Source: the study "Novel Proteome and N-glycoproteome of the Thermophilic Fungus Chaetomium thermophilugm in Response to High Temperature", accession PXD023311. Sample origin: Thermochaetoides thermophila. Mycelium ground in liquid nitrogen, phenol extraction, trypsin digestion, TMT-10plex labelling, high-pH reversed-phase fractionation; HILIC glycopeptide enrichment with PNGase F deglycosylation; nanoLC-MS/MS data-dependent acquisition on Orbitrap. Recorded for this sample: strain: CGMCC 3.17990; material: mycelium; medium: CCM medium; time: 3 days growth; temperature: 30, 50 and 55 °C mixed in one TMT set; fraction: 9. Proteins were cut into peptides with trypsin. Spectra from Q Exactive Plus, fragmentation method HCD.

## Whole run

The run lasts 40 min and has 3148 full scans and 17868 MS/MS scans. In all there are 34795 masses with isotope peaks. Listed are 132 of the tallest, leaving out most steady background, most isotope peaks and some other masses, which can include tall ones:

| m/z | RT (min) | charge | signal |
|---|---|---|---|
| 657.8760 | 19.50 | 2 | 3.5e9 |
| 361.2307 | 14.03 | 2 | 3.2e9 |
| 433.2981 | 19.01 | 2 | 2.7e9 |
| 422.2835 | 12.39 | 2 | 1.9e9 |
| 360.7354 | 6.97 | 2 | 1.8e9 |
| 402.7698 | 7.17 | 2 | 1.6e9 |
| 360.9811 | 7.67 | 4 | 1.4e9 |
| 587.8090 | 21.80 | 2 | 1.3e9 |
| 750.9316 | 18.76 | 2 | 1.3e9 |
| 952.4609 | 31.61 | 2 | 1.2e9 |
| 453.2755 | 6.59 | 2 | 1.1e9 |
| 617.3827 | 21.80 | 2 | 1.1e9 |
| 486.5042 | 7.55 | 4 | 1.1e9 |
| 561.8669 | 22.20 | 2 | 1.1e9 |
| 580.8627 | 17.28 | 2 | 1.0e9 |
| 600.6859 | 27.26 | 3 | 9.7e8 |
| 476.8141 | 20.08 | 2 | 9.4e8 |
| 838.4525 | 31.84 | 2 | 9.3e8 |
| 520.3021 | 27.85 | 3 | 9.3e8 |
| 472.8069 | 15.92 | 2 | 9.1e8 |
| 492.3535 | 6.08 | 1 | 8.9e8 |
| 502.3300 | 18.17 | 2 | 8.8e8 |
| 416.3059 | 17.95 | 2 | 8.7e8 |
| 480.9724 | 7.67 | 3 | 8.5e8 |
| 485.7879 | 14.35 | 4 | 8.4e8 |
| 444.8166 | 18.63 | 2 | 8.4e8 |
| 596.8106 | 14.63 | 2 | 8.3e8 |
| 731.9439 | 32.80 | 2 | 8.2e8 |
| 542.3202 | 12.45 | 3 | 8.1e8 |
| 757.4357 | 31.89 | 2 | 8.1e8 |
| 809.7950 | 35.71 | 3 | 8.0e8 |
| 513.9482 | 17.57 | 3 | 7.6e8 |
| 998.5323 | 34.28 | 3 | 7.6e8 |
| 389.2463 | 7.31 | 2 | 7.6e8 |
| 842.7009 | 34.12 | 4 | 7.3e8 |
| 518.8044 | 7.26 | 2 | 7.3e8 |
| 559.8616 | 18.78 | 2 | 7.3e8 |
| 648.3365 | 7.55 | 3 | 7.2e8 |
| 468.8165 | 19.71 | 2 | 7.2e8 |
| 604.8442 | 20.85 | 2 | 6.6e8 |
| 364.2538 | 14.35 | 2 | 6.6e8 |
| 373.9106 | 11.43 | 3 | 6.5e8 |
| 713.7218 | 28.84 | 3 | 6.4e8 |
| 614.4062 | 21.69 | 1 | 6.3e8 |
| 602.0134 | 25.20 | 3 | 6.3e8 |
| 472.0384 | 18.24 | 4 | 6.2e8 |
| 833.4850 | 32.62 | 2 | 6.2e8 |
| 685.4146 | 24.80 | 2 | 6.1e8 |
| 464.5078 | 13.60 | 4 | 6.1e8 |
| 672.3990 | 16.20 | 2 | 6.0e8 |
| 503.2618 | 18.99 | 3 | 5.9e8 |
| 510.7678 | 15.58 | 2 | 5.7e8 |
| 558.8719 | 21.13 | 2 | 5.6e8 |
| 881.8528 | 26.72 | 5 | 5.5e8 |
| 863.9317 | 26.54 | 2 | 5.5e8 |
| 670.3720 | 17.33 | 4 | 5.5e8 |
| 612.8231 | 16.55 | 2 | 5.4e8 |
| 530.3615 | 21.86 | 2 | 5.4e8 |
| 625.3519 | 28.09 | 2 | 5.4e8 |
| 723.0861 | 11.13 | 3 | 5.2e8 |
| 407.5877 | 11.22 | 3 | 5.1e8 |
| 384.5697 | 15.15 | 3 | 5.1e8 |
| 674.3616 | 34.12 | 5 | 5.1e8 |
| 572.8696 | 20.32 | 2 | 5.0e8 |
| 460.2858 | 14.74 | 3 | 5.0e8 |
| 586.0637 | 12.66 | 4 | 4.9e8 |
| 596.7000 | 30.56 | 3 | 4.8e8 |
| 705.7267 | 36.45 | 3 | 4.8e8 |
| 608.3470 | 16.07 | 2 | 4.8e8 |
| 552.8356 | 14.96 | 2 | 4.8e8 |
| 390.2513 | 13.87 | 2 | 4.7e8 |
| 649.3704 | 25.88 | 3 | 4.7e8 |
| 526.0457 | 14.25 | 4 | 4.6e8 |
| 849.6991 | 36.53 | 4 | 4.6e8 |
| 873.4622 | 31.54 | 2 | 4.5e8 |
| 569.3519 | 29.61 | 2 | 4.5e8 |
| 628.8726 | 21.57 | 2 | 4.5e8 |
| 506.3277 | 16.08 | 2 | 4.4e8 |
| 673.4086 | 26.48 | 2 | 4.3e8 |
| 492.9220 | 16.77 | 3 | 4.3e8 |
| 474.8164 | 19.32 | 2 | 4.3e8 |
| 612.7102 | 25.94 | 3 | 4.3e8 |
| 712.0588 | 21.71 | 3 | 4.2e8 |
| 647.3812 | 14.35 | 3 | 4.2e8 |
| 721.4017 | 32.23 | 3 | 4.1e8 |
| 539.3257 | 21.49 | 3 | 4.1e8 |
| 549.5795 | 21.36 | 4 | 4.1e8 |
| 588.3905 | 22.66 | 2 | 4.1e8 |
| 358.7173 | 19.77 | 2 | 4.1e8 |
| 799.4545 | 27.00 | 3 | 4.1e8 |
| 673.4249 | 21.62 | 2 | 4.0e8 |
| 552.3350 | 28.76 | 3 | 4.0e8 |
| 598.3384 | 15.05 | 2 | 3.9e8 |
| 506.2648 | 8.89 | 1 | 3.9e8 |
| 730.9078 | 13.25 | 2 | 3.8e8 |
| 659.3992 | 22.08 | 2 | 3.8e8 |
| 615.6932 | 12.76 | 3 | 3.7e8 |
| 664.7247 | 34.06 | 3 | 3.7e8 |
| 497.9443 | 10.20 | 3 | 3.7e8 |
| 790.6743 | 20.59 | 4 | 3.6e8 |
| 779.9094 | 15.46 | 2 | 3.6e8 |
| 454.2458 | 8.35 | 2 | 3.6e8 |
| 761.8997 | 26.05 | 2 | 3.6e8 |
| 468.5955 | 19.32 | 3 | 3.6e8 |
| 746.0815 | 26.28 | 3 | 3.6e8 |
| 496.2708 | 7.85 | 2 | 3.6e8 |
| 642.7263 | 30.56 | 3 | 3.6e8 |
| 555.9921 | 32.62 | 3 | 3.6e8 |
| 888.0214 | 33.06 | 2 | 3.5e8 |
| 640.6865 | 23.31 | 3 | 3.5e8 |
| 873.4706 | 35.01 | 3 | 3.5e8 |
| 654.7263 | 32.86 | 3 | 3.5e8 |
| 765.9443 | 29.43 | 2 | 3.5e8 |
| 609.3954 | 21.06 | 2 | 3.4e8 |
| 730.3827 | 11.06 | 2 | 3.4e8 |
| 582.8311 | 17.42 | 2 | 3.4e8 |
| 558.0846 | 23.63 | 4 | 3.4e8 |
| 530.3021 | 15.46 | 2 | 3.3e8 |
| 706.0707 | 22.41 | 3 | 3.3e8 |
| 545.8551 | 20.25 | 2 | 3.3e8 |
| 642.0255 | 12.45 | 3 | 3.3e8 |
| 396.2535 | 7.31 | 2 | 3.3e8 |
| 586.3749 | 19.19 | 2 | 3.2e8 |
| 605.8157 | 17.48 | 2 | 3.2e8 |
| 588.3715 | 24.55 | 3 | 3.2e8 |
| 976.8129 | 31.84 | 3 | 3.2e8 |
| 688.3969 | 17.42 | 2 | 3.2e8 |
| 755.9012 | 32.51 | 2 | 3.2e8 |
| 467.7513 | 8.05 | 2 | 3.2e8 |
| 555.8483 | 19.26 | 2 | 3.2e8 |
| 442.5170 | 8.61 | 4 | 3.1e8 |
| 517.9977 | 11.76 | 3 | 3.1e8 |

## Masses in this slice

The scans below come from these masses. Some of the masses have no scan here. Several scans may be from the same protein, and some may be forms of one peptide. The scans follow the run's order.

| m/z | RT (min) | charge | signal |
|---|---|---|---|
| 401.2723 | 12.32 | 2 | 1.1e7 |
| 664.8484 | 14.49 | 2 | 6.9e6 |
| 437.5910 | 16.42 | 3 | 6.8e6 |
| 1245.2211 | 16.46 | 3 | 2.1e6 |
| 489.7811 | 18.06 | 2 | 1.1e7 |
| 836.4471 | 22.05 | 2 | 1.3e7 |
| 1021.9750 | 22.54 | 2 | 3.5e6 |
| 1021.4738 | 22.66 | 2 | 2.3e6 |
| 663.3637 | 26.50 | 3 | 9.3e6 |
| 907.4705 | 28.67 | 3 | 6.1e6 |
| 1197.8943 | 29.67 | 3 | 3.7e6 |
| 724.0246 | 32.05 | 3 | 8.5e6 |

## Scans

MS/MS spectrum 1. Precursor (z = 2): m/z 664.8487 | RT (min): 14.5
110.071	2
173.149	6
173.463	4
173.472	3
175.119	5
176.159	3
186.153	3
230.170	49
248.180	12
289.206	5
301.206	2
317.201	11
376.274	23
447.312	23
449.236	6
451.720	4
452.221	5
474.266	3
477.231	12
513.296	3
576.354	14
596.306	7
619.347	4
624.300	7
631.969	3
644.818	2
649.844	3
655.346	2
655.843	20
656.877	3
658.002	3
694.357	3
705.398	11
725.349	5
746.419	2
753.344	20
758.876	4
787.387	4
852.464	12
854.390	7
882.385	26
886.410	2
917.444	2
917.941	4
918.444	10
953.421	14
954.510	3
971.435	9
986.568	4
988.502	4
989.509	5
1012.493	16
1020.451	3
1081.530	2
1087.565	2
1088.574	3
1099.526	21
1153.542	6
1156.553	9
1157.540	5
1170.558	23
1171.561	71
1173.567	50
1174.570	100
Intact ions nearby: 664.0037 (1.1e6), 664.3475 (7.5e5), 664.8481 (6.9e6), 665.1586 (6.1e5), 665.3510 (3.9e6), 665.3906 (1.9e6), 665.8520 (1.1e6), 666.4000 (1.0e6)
Identified fragments:
- y1 +K(tmt), 376.274
- y2 +A, 447.312
- y3 +E, 576.354
- y4 +E, 705.398
- y5 +F, 852.464
- y6 +C(cam), 1012.493
- b1 +(tmt)-S, 317.201
- b2 +C(cam), 477.231
- b3 +F, 624.300
- b4 +E, 753.344
- b5 +E, 882.385
- b6 +A, 953.421
- a1, 289.206
- a2, 449.236
- a3, 596.306
- a4, 725.349
- a5, 854.390
- precursor-H2O(2+), 655.843
- tag ion, 230.170
Peptide: (tmt)-SC(cam)FEEAK(tmt)
Conf.: secure, 99%
From: Glutathione synthetase (CTHT_0023990, G0S540, Chaetomium thermophilum)

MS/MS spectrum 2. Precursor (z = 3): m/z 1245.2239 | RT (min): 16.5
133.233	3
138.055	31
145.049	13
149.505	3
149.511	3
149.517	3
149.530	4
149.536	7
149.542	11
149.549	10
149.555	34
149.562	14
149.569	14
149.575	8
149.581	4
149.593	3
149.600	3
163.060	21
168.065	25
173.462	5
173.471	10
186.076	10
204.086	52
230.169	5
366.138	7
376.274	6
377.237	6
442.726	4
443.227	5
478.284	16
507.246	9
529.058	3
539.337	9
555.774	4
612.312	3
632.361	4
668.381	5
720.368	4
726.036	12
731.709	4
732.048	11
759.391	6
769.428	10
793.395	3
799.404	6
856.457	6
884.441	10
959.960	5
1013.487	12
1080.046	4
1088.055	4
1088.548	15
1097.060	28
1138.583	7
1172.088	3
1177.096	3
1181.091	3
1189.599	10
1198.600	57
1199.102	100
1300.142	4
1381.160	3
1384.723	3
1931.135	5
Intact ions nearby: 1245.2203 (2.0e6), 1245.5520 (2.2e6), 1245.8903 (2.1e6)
Identified fragments:
- y1 +K(tmt), 376.274
- y2 +Y, 539.337
- y3 +E, 668.381
- y5 +ST, 856.457
- b1 +(tmt)-F, 377.237
- b2 +T, 478.284
- b4 +PG, 632.361
- b6 +HD, 884.441
- b6(2+), 442.726
- b7 +E, 1013.487
- b7(2+), 507.246
- b8(2+) +P, 555.774
- b9(2+) +L, 612.312
- ox HexNAc fragment, 138.055
- ox HexNAc-2H2O, 168.065
- ox HexNAc-H2O, 186.076
- ox HexNAc, 204.086
- ox HexHexNAc, 366.138
- Y0(3+), 731.709
- Y1(3+), 799.404
- Y0(2+), 1097.060
- Y1(2+), 1198.600
- Y2(2+), 1300.142
- Y3(2+), 1381.160
- tag ion, 230.169
- Y1(2+) 13C, 1199.102
Peptide: (tmt)-FTPGHDEPLN(HexNAc2Hex7)STEYK(tmt)
Conf.: probable, 90%
From: alpha-1,3-glucan synthase (CTHT_0020670, G0S3E0, Chaetomium thermophilum)

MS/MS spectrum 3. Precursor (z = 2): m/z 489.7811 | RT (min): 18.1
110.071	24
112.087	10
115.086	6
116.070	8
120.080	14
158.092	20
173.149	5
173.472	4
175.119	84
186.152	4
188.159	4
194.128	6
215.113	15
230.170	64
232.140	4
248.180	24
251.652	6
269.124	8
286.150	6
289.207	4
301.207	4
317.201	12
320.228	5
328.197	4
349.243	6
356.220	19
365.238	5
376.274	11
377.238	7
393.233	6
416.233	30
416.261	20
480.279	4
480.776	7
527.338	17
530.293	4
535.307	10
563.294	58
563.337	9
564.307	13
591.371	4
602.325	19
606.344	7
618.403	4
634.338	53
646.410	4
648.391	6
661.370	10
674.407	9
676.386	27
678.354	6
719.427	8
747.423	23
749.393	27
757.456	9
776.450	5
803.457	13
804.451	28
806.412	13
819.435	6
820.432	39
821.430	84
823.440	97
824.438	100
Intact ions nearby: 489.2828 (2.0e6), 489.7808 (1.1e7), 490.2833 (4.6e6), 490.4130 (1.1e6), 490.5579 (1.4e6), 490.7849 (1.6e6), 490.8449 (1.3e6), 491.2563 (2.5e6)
Identified fragments:
- y1 +R, 175.119
- y2 +G, 232.140
- y4 +AL, 416.261
- y6 +GE, 602.325
- b1 +(tmt)-F, 377.238
- b4 +GEA, 634.338
- b5 +L, 747.423
- b6 +G, 804.451
- y1-NH3, 158.092
- y2-NH3, 215.113
- y3-NH3, 328.197
- a1, 349.243
- a3, 535.307
- a4, 606.344
- a5, 719.427
- a6, 776.450
- precursor-H2O(2+), 480.776
- immonium R-NH3, 112.087
- immonium F, 120.080
- tag ion, 230.170
Peptide: (tmt)-FGEALGR
Conf.: secure, 99%
From: Pre-mRNA-processing protein 45 (CTHT_0061180, G0SF87, Chaetomium thermophilum)

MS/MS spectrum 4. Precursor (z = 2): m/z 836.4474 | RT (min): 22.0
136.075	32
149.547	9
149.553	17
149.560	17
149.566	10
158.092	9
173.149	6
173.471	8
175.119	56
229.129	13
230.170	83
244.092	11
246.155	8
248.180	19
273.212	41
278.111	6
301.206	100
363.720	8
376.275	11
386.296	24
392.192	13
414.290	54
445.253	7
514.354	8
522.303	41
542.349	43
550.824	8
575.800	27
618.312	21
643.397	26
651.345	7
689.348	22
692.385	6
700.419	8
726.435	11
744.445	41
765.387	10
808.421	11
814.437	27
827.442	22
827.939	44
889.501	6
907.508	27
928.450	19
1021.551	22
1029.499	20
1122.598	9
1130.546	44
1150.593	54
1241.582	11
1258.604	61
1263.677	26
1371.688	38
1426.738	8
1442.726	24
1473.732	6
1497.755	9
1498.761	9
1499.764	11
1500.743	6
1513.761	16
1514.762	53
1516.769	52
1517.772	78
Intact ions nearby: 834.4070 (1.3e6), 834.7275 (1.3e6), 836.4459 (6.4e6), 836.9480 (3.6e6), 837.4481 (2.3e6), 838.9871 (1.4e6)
Identified fragments:
- y1 +R, 175.119
- y2 +A, 246.155
- y4 +LY, 522.303
- y5 +E, 651.345
- y6 +N, 765.387
- y7 +Y, 928.450
- y8 +T, 1029.499
- y9 +T, 1130.546
- y10 +Q, 1258.604
- y11 +I, 1371.688
- b1 +(tmt)-A, 301.206
- b2 +I, 414.290
- b3 +Q, 542.349
- b4 +T, 643.397
- b5 +T, 744.445
- b6 +Y, 907.508
- b7 +N, 1021.551
- b8 +E, 1150.593
- b9 +L, 1263.677
- b10 +Y, 1426.738
- y1-NH3, 158.092
- y2-NH3, 229.129
- y3-NH3, 392.192
- y10-NH3, 1241.582
- b5-H2O, 726.435
- b6-H2O, 889.501
- a1, 273.212
- a2, 386.296
- a3, 514.354
- a8, 1122.598
- precursor-H2O(2+), 827.442
- precursor-NH3(2+), 827.939
- NE internal, 244.092
- YN internal, 278.111
- immonium Y, 136.075
- tag ion, 230.170
Peptide: (tmt)-AIQTTYNELYAR
Conf.: secure, 99%
From: Glutathione synthetase (CTHT_0023990, G0S540, Chaetomium thermophilum)

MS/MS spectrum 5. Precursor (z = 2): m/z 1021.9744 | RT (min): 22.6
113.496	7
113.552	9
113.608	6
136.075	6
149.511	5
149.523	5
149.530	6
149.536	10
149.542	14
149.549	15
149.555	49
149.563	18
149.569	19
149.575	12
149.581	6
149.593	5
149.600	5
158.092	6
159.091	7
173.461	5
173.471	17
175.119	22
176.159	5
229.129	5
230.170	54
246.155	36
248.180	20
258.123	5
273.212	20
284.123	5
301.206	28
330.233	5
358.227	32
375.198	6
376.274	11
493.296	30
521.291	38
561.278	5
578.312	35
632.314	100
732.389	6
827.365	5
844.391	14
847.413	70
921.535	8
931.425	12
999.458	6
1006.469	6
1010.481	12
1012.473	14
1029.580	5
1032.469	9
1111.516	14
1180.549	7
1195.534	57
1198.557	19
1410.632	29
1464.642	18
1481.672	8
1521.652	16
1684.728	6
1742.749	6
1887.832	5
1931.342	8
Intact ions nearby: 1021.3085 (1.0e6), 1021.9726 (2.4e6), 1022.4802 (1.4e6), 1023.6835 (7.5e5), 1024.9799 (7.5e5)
Identified fragments:
- y1 +R, 175.119
- y2 +A, 246.155
- y3 +E, 375.198
- y4 +W, 561.278
- y5 +A, 632.314
- y7 +PD, 844.391
- y8 +S, 931.425
- y9 +T, 1032.469
- y10 +Y, 1195.534
- y13 +PGD, 1464.642
- y14 +G, 1521.652
- y15 +Y, 1684.728
- b1 +(tmt)-A, 301.206
- b2 +G, 358.227
- b3 +Y, 521.291
- b4 +G, 578.312
- b6 +PG, 732.389
- b7 +D, 847.413
- b8 +Y, 1010.481
- b9 +T, 1111.516
- b10 +S, 1198.557
- b12 +PD, 1410.632
- b13 +A, 1481.672
- y1-NH3, 158.092
- y2-NH3, 229.129
- y7-NH3, 827.365
- b10-H2O, 1180.549
- a1, 273.212
- a2, 330.233
- a3, 493.296
- precursor-H2O(2+), 1012.473
- AW internal, 258.123
- PDA internal, 284.123
- immonium Y, 136.075
- immonium W, 159.091
- tag ion, 230.170
Peptide: (tmt)-AGYGPGDYTSPDAWEAR isolated at M+1
Conf.: secure, 99%
From: Glutathione synthetase (CTHT_0023990, G0S540, Chaetomium thermophilum)

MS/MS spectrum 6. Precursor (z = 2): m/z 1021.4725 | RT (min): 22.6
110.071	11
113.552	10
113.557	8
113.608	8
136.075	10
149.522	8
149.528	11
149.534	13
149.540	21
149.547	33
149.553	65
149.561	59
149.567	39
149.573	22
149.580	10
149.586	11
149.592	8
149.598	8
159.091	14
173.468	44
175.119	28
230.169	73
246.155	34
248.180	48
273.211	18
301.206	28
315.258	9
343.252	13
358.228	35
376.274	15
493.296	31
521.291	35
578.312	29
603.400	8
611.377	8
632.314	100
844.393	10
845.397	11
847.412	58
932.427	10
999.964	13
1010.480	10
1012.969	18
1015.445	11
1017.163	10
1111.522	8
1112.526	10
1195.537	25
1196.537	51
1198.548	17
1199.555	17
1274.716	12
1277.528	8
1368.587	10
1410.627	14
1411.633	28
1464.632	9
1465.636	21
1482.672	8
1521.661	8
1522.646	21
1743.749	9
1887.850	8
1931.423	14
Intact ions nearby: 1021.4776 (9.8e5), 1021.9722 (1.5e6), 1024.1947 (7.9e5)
Identified fragments:
- y1 +R, 175.119
- y2 +A, 246.155
- y5 +AWE, 632.314
- y7 +PD, 844.393
- y10 +YTS, 1195.537
- y13 +PGD, 1464.632
- y14 +G, 1521.661
- b1 +(tmt)-A, 301.206
- b2 +G, 358.228
- b3 +Y, 521.291
- b4 +G, 578.312
- b7 +PGD, 847.412
- b8 +Y, 1010.480
- b9 +T, 1111.522
- b10 +S, 1198.548
- b12 +PD, 1410.627
- y9-NH3, 1015.445
- a1, 273.211
- a3, 493.296
- precursor-NH3(2+), 1012.969
- immonium Y, 136.075
- immonium W, 159.091
- tag ion, 230.169
- b9 13C, 1112.526
- b10 13C, 1199.555
Peptide: (tmt)-AGYGPGDYTSPDAWEAR
Conf.: secure, 99%
From: Glutathione synthetase (CTHT_0023990, G0S540, Chaetomium thermophilum)

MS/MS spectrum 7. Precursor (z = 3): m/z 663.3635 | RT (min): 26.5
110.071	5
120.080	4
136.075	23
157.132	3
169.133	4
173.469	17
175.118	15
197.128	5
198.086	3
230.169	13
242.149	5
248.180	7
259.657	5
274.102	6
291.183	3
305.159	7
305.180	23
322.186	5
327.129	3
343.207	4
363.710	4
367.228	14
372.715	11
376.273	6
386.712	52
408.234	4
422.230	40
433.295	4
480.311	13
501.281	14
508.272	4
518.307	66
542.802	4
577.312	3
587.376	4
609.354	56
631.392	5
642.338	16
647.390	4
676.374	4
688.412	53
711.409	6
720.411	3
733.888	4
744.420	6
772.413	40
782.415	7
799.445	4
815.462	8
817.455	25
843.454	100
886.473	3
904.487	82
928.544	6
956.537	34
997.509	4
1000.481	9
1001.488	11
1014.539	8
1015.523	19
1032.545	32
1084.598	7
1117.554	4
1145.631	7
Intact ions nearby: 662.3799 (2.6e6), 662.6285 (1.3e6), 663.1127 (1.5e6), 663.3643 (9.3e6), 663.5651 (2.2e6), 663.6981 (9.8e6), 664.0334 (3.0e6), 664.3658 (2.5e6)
Identified fragments:
- y1 +R, 175.118
- y2 +F, 322.186
- y4 +PV, 518.307
- y4(2+), 259.657
- y5 +I, 631.392
- y6 +G, 688.412
- y7 +E, 817.455
- y8 +S, 904.487
- y9 +Q, 1032.545
- y10 +L, 1145.631
- b1 +(tmt)-H, 367.228
- b2 +L, 480.311
- b3 +E, 609.354
- b3(2+), 305.180
- b4 +Y, 772.413
- b4(2+), 386.712
- b5 +A, 843.454
- b5(2+), 422.230
- b6 +L, 956.537
- b7 +Q, 1084.598
- b7(2+), 542.802
- y2-NH3, 305.159
- y4-NH3, 501.281
- y7-H2O, 799.445
- y8-H2O, 886.473
- y9-H2O, 1014.539
- y9-NH3, 1015.523
- b8-H2O(2+), 577.312
- a4, 744.420
- a5, 815.462
- a6, 928.544
- PV-CO internal, 169.133
- PV internal, 197.128
- LQ internal, 242.149
- SEG internal, 274.102
- immonium H, 110.071
- immonium F, 120.080
- immonium Y, 136.075
- tag ion, 230.169
Peptide: (tmt)-HLEYALQSEGIPVFR
Conf.: secure, 99%
From: Glutathione synthetase (CTHT_0023990, G0S540, Chaetomium thermophilum)

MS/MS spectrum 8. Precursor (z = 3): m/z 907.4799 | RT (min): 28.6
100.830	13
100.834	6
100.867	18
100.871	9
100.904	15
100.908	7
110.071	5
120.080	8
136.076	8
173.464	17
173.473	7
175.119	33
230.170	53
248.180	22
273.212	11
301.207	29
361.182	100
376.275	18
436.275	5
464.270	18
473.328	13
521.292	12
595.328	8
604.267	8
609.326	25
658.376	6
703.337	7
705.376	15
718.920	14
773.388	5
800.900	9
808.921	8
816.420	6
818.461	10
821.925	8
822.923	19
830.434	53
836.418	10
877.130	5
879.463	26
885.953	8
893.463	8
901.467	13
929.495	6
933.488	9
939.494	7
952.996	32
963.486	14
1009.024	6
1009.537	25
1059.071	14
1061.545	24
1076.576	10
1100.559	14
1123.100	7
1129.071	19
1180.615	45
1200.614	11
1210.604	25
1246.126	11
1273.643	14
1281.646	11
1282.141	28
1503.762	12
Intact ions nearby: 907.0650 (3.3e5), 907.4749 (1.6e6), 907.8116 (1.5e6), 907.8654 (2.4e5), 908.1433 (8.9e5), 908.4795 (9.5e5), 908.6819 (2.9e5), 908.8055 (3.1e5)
Identified fragments:
- y1 +R, 175.119
- y3 +GE, 361.182
- y5 +QD, 604.267
- y6 +V, 703.337
- y7 +L, 816.420
- y8 +F, 963.486
- y9 +L, 1076.576
- y13, 1503.762
- y14(2+) +R, 830.434
- y19(2+), 1100.559
- y20(2+) +G, 1129.071
- y21(2+) +Y, 1210.604
- b1 +(tmt)-A, 301.207
- b2 +Y, 464.270
- b3 +G, 521.292
- b5 +PS, 705.376
- b6 +L, 818.461
- b8 +QD, 1061.545
- b9(2+) +R, 609.326
- b12(2+) +PAC(cam), 773.388
- b13(2+) +V, 822.923
- b14(2+) +L, 879.463
- b15(2+) +F, 952.996
- b16(2+) +L, 1009.537
- b17(2+) +V, 1059.071
- b18(2+) +Q, 1123.100
- b19(2+) +D, 1180.615
- b21(2+) +GE, 1273.643
- y14-NH3(2+), 821.925
- b7-NH3, 929.495
- b9-NH3, 1200.614
- a1, 273.212
- a2, 436.275
- precursor-H2O(3+), 901.467
- immonium F, 120.080
- immonium Y, 136.076
- tag ion, 230.170
Peptide: (tmt)-AYGPSLQDRPAC(cam)VLFLVQDGER
Conf.: probable, 90%
From: Glutathione synthetase (CTHT_0023990, G0S540, Chaetomium thermophilum)

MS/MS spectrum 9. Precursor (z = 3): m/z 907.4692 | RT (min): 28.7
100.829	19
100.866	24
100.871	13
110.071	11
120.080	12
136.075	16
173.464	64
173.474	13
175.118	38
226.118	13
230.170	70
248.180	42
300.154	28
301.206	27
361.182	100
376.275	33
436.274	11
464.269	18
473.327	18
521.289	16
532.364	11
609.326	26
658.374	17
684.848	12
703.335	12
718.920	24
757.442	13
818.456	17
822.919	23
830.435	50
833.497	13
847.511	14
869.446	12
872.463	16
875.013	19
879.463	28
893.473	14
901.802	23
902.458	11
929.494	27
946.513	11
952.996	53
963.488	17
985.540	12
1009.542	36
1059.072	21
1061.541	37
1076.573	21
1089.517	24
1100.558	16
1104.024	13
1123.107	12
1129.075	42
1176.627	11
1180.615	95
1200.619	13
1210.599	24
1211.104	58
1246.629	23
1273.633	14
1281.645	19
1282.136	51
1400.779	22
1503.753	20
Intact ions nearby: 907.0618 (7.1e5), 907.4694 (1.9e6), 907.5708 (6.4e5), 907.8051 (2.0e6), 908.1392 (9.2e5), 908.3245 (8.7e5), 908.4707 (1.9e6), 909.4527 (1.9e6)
Same precursor as scan 8 and at about the same time. Shared peaks include scan 8's y6, y8, y9, y13, y14(2+), y19(2+), y20(2+) and y21(2+).
Identified fragments:
- y1 +R, 175.118
- y3 +GE, 361.182
- y6 +VQD, 703.335
- y8 +FL, 963.488
- y9 +L, 1076.573
- y13, 1503.753
- y14(2+) +R, 830.435
- y19(2+), 1100.558
- y20(2+) +G, 1129.075
- y21(2+) +Y, 1210.599
- b1 +(tmt)-A, 301.206
- b2 +Y, 464.269
- b3 +G, 521.289
- b6 +PSL, 818.456
- b7 +Q, 946.513
- b8 +D, 1061.541
- b9(2+) +R, 609.326
- b13(2+), 822.919
- b14(2+) +L, 879.463
- b15(2+) +F, 952.996
- b16(2+) +L, 1009.542
- b17(2+) +V, 1059.072
- b18(2+) +Q, 1123.107
- b19(2+) +D, 1180.615
- b21(2+) +GE, 1273.633
- b7-NH3, 929.494
- b9-NH3, 1200.619
- a2, 436.274
- precursor-NH3(3+), 901.802
- immonium F, 120.080
- immonium Y, 136.075
- tag ion, 230.170
- y21(2+) 13C, 1211.104
Peptide: (tmt)-AYGPSLQDRPAC(cam)VLFLVQDGER
Conf.: secure, 99%
From: Glutathione synthetase (CTHT_0023990, G0S540, Chaetomium thermophilum)

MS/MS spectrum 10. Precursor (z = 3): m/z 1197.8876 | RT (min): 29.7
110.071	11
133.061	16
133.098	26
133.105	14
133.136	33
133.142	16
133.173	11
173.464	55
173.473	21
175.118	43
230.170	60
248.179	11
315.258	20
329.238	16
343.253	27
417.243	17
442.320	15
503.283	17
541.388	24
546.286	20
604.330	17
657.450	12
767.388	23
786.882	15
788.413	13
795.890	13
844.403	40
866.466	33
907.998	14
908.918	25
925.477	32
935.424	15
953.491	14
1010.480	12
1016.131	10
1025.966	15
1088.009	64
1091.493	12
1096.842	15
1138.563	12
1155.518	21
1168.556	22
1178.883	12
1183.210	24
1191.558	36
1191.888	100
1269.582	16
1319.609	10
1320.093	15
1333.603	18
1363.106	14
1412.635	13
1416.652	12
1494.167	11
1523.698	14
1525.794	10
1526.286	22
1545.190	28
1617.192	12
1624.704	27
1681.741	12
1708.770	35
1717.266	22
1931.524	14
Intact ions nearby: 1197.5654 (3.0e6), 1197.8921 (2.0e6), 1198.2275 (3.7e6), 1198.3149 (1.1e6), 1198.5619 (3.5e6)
Identified fragments:
- y1 +R, 175.118
- y3 +LE, 417.243
- y4 +E, 546.286
- y6 +LE, 788.413
- y7 +H, 925.477
- y9 +NE, 1168.556
- y17(2+), 1088.009
- y21(2+), 1319.609
- y22(2+) +S, 1363.106
- y23(2+) +V, 1412.635
- y24(2+) +Y, 1494.167
- y26(2+) +C(cam)T, 1624.704
- b1 +(tmt)-L, 343.253
- b2 +C(cam), 503.283
- b3 +T, 604.330
- b4 +Y, 767.388
- b5 +V, 866.466
- b6 +S, 953.491
- b8 +GQ, 1138.563
- b10 +YD, 1416.652
- b11(2+) +R, 786.882
- b12(2+) +D, 844.403
- b13(2+) +E, 908.918
- b15(2+) +SF, 1025.966
- b16(2+) +M, 1091.493
- b17(2+) +Q, 1155.518
- b20(2+) +LNE, 1333.603
- b26(2+), 1708.770
- y12-NH3, 1523.698
- a1, 315.258
- precursor-H2O(3+), 1191.558
- precursor-NH3(3+), 1191.888
- immonium H, 110.071
- tag ion, 230.170
Peptide: (tmt)-LC(cam)TYVSGQYDRDESFMQLNEHLEELER isolated at M+1
Conf.: probable, 90%
From: Glucose-6-phosphate 1-dehydrogenase (CTHT_0057650, G0SCL4, Chaetomium thermophilum)

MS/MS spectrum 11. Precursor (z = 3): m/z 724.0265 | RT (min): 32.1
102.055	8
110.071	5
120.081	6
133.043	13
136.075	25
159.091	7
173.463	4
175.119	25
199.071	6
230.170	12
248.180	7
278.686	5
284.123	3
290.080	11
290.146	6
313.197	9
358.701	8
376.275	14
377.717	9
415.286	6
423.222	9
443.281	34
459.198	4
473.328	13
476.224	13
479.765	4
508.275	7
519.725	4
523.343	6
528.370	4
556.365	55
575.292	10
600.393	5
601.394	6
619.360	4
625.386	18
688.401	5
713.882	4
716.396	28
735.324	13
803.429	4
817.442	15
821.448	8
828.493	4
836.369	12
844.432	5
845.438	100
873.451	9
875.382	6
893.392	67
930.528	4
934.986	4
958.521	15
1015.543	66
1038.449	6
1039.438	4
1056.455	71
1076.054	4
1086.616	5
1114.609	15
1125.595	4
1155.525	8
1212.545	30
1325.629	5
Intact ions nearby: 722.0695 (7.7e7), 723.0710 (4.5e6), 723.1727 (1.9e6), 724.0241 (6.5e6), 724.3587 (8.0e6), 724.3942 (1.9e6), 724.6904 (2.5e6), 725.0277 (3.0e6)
Identified fragments:
- y1 +R, 175.119
- y2 +D, 290.146
- y3 +W, 476.224
- y4 +V, 575.292
- y5 +C(cam), 735.324
- y6 +T, 836.369
- y7 +G, 893.392
- y8 +Y, 1056.455
- y9 +V, 1155.525
- y10 +G, 1212.545
- y11 +L, 1325.629
- b3 +(tmt)-GGV, 443.281
- b4 +I, 556.365
- b5 +C(cam), 716.396
- b6 +E, 845.438
- b7 +L, 958.521
- b8 +G, 1015.543
- b9 +V, 1114.609
- y3-NH3, 459.198
- y7-H2O, 875.382
- y8-H2O, 1038.449
- y8-NH3, 1039.438
- y8-H2O(2+), 519.725
- a3, 415.286
- a4, 528.370
- a5, 688.401
- a6, 817.442
- a7, 930.528
- a9, 1086.616
- C(cam)E internal, 290.080
- immonium E, 102.055
- immonium C(cam), 133.043
- immonium Y, 136.075
- immonium W, 159.091
- tag ion, 230.170
Peptide: (tmt)-GGVIC(cam)ELGVYGTC(cam)VWDR
Conf.: secure, 99%
From: Glutathione synthetase (CTHT_0023990, G0S540, Chaetomium thermophilum)

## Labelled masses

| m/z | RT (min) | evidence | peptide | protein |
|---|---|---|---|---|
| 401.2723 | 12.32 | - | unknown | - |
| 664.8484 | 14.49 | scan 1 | (tmt)-SC(cam)FEEAK(tmt) | Glutathione synthetase (G0S540) |
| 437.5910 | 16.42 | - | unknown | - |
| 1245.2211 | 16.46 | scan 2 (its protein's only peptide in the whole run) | (tmt)-FTPGHDEPLN(HexNAc2Hex7)STEYK(tmt) | alpha-1,3-glucan synthase (G0S3E0) (rests on one peptide) |
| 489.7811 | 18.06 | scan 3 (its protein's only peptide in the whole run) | (tmt)-FGEALGR | Pre-mRNA-processing protein 45 (G0SF87) (rests on one peptide) |
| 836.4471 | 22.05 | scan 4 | (tmt)-AIQTTYNELYAR | Glutathione synthetase (G0S540) |
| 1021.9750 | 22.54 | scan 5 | (tmt)-AGYGPGDYTSPDAWEAR isolated at M+1 | Glutathione synthetase (G0S540) |
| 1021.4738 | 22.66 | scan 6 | (tmt)-AGYGPGDYTSPDAWEAR | Glutathione synthetase (G0S540) |
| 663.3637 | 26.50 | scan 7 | (tmt)-HLEYALQSEGIPVFR | Glutathione synthetase (G0S540) |
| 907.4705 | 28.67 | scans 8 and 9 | (tmt)-AYGPSLQDRPAC(cam)VLFLVQDGER | Glutathione synthetase (G0S540) |
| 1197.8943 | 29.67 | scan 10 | (tmt)-LC(cam)TYVSGQYDRDESFMQLNEHLEELER isolated at M+1 | Glucose-6-phosphate 1-dehydrogenase (G0SCL4) |
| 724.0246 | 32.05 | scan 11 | (tmt)-GGVIC(cam)ELGVYGTC(cam)VWDR | Glutathione synthetase (G0S540) |

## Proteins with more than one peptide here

- Scans 1, 4, 5, 6, 7, 8, 9 and 11: 6 peptides of Glutathione synthetase (CTHT_0023990, G0S540, Chaetomium thermophilum). These scans cover residues 67-85, 210-231, 238-252, 291-307 and 452-468 of its 508 residues.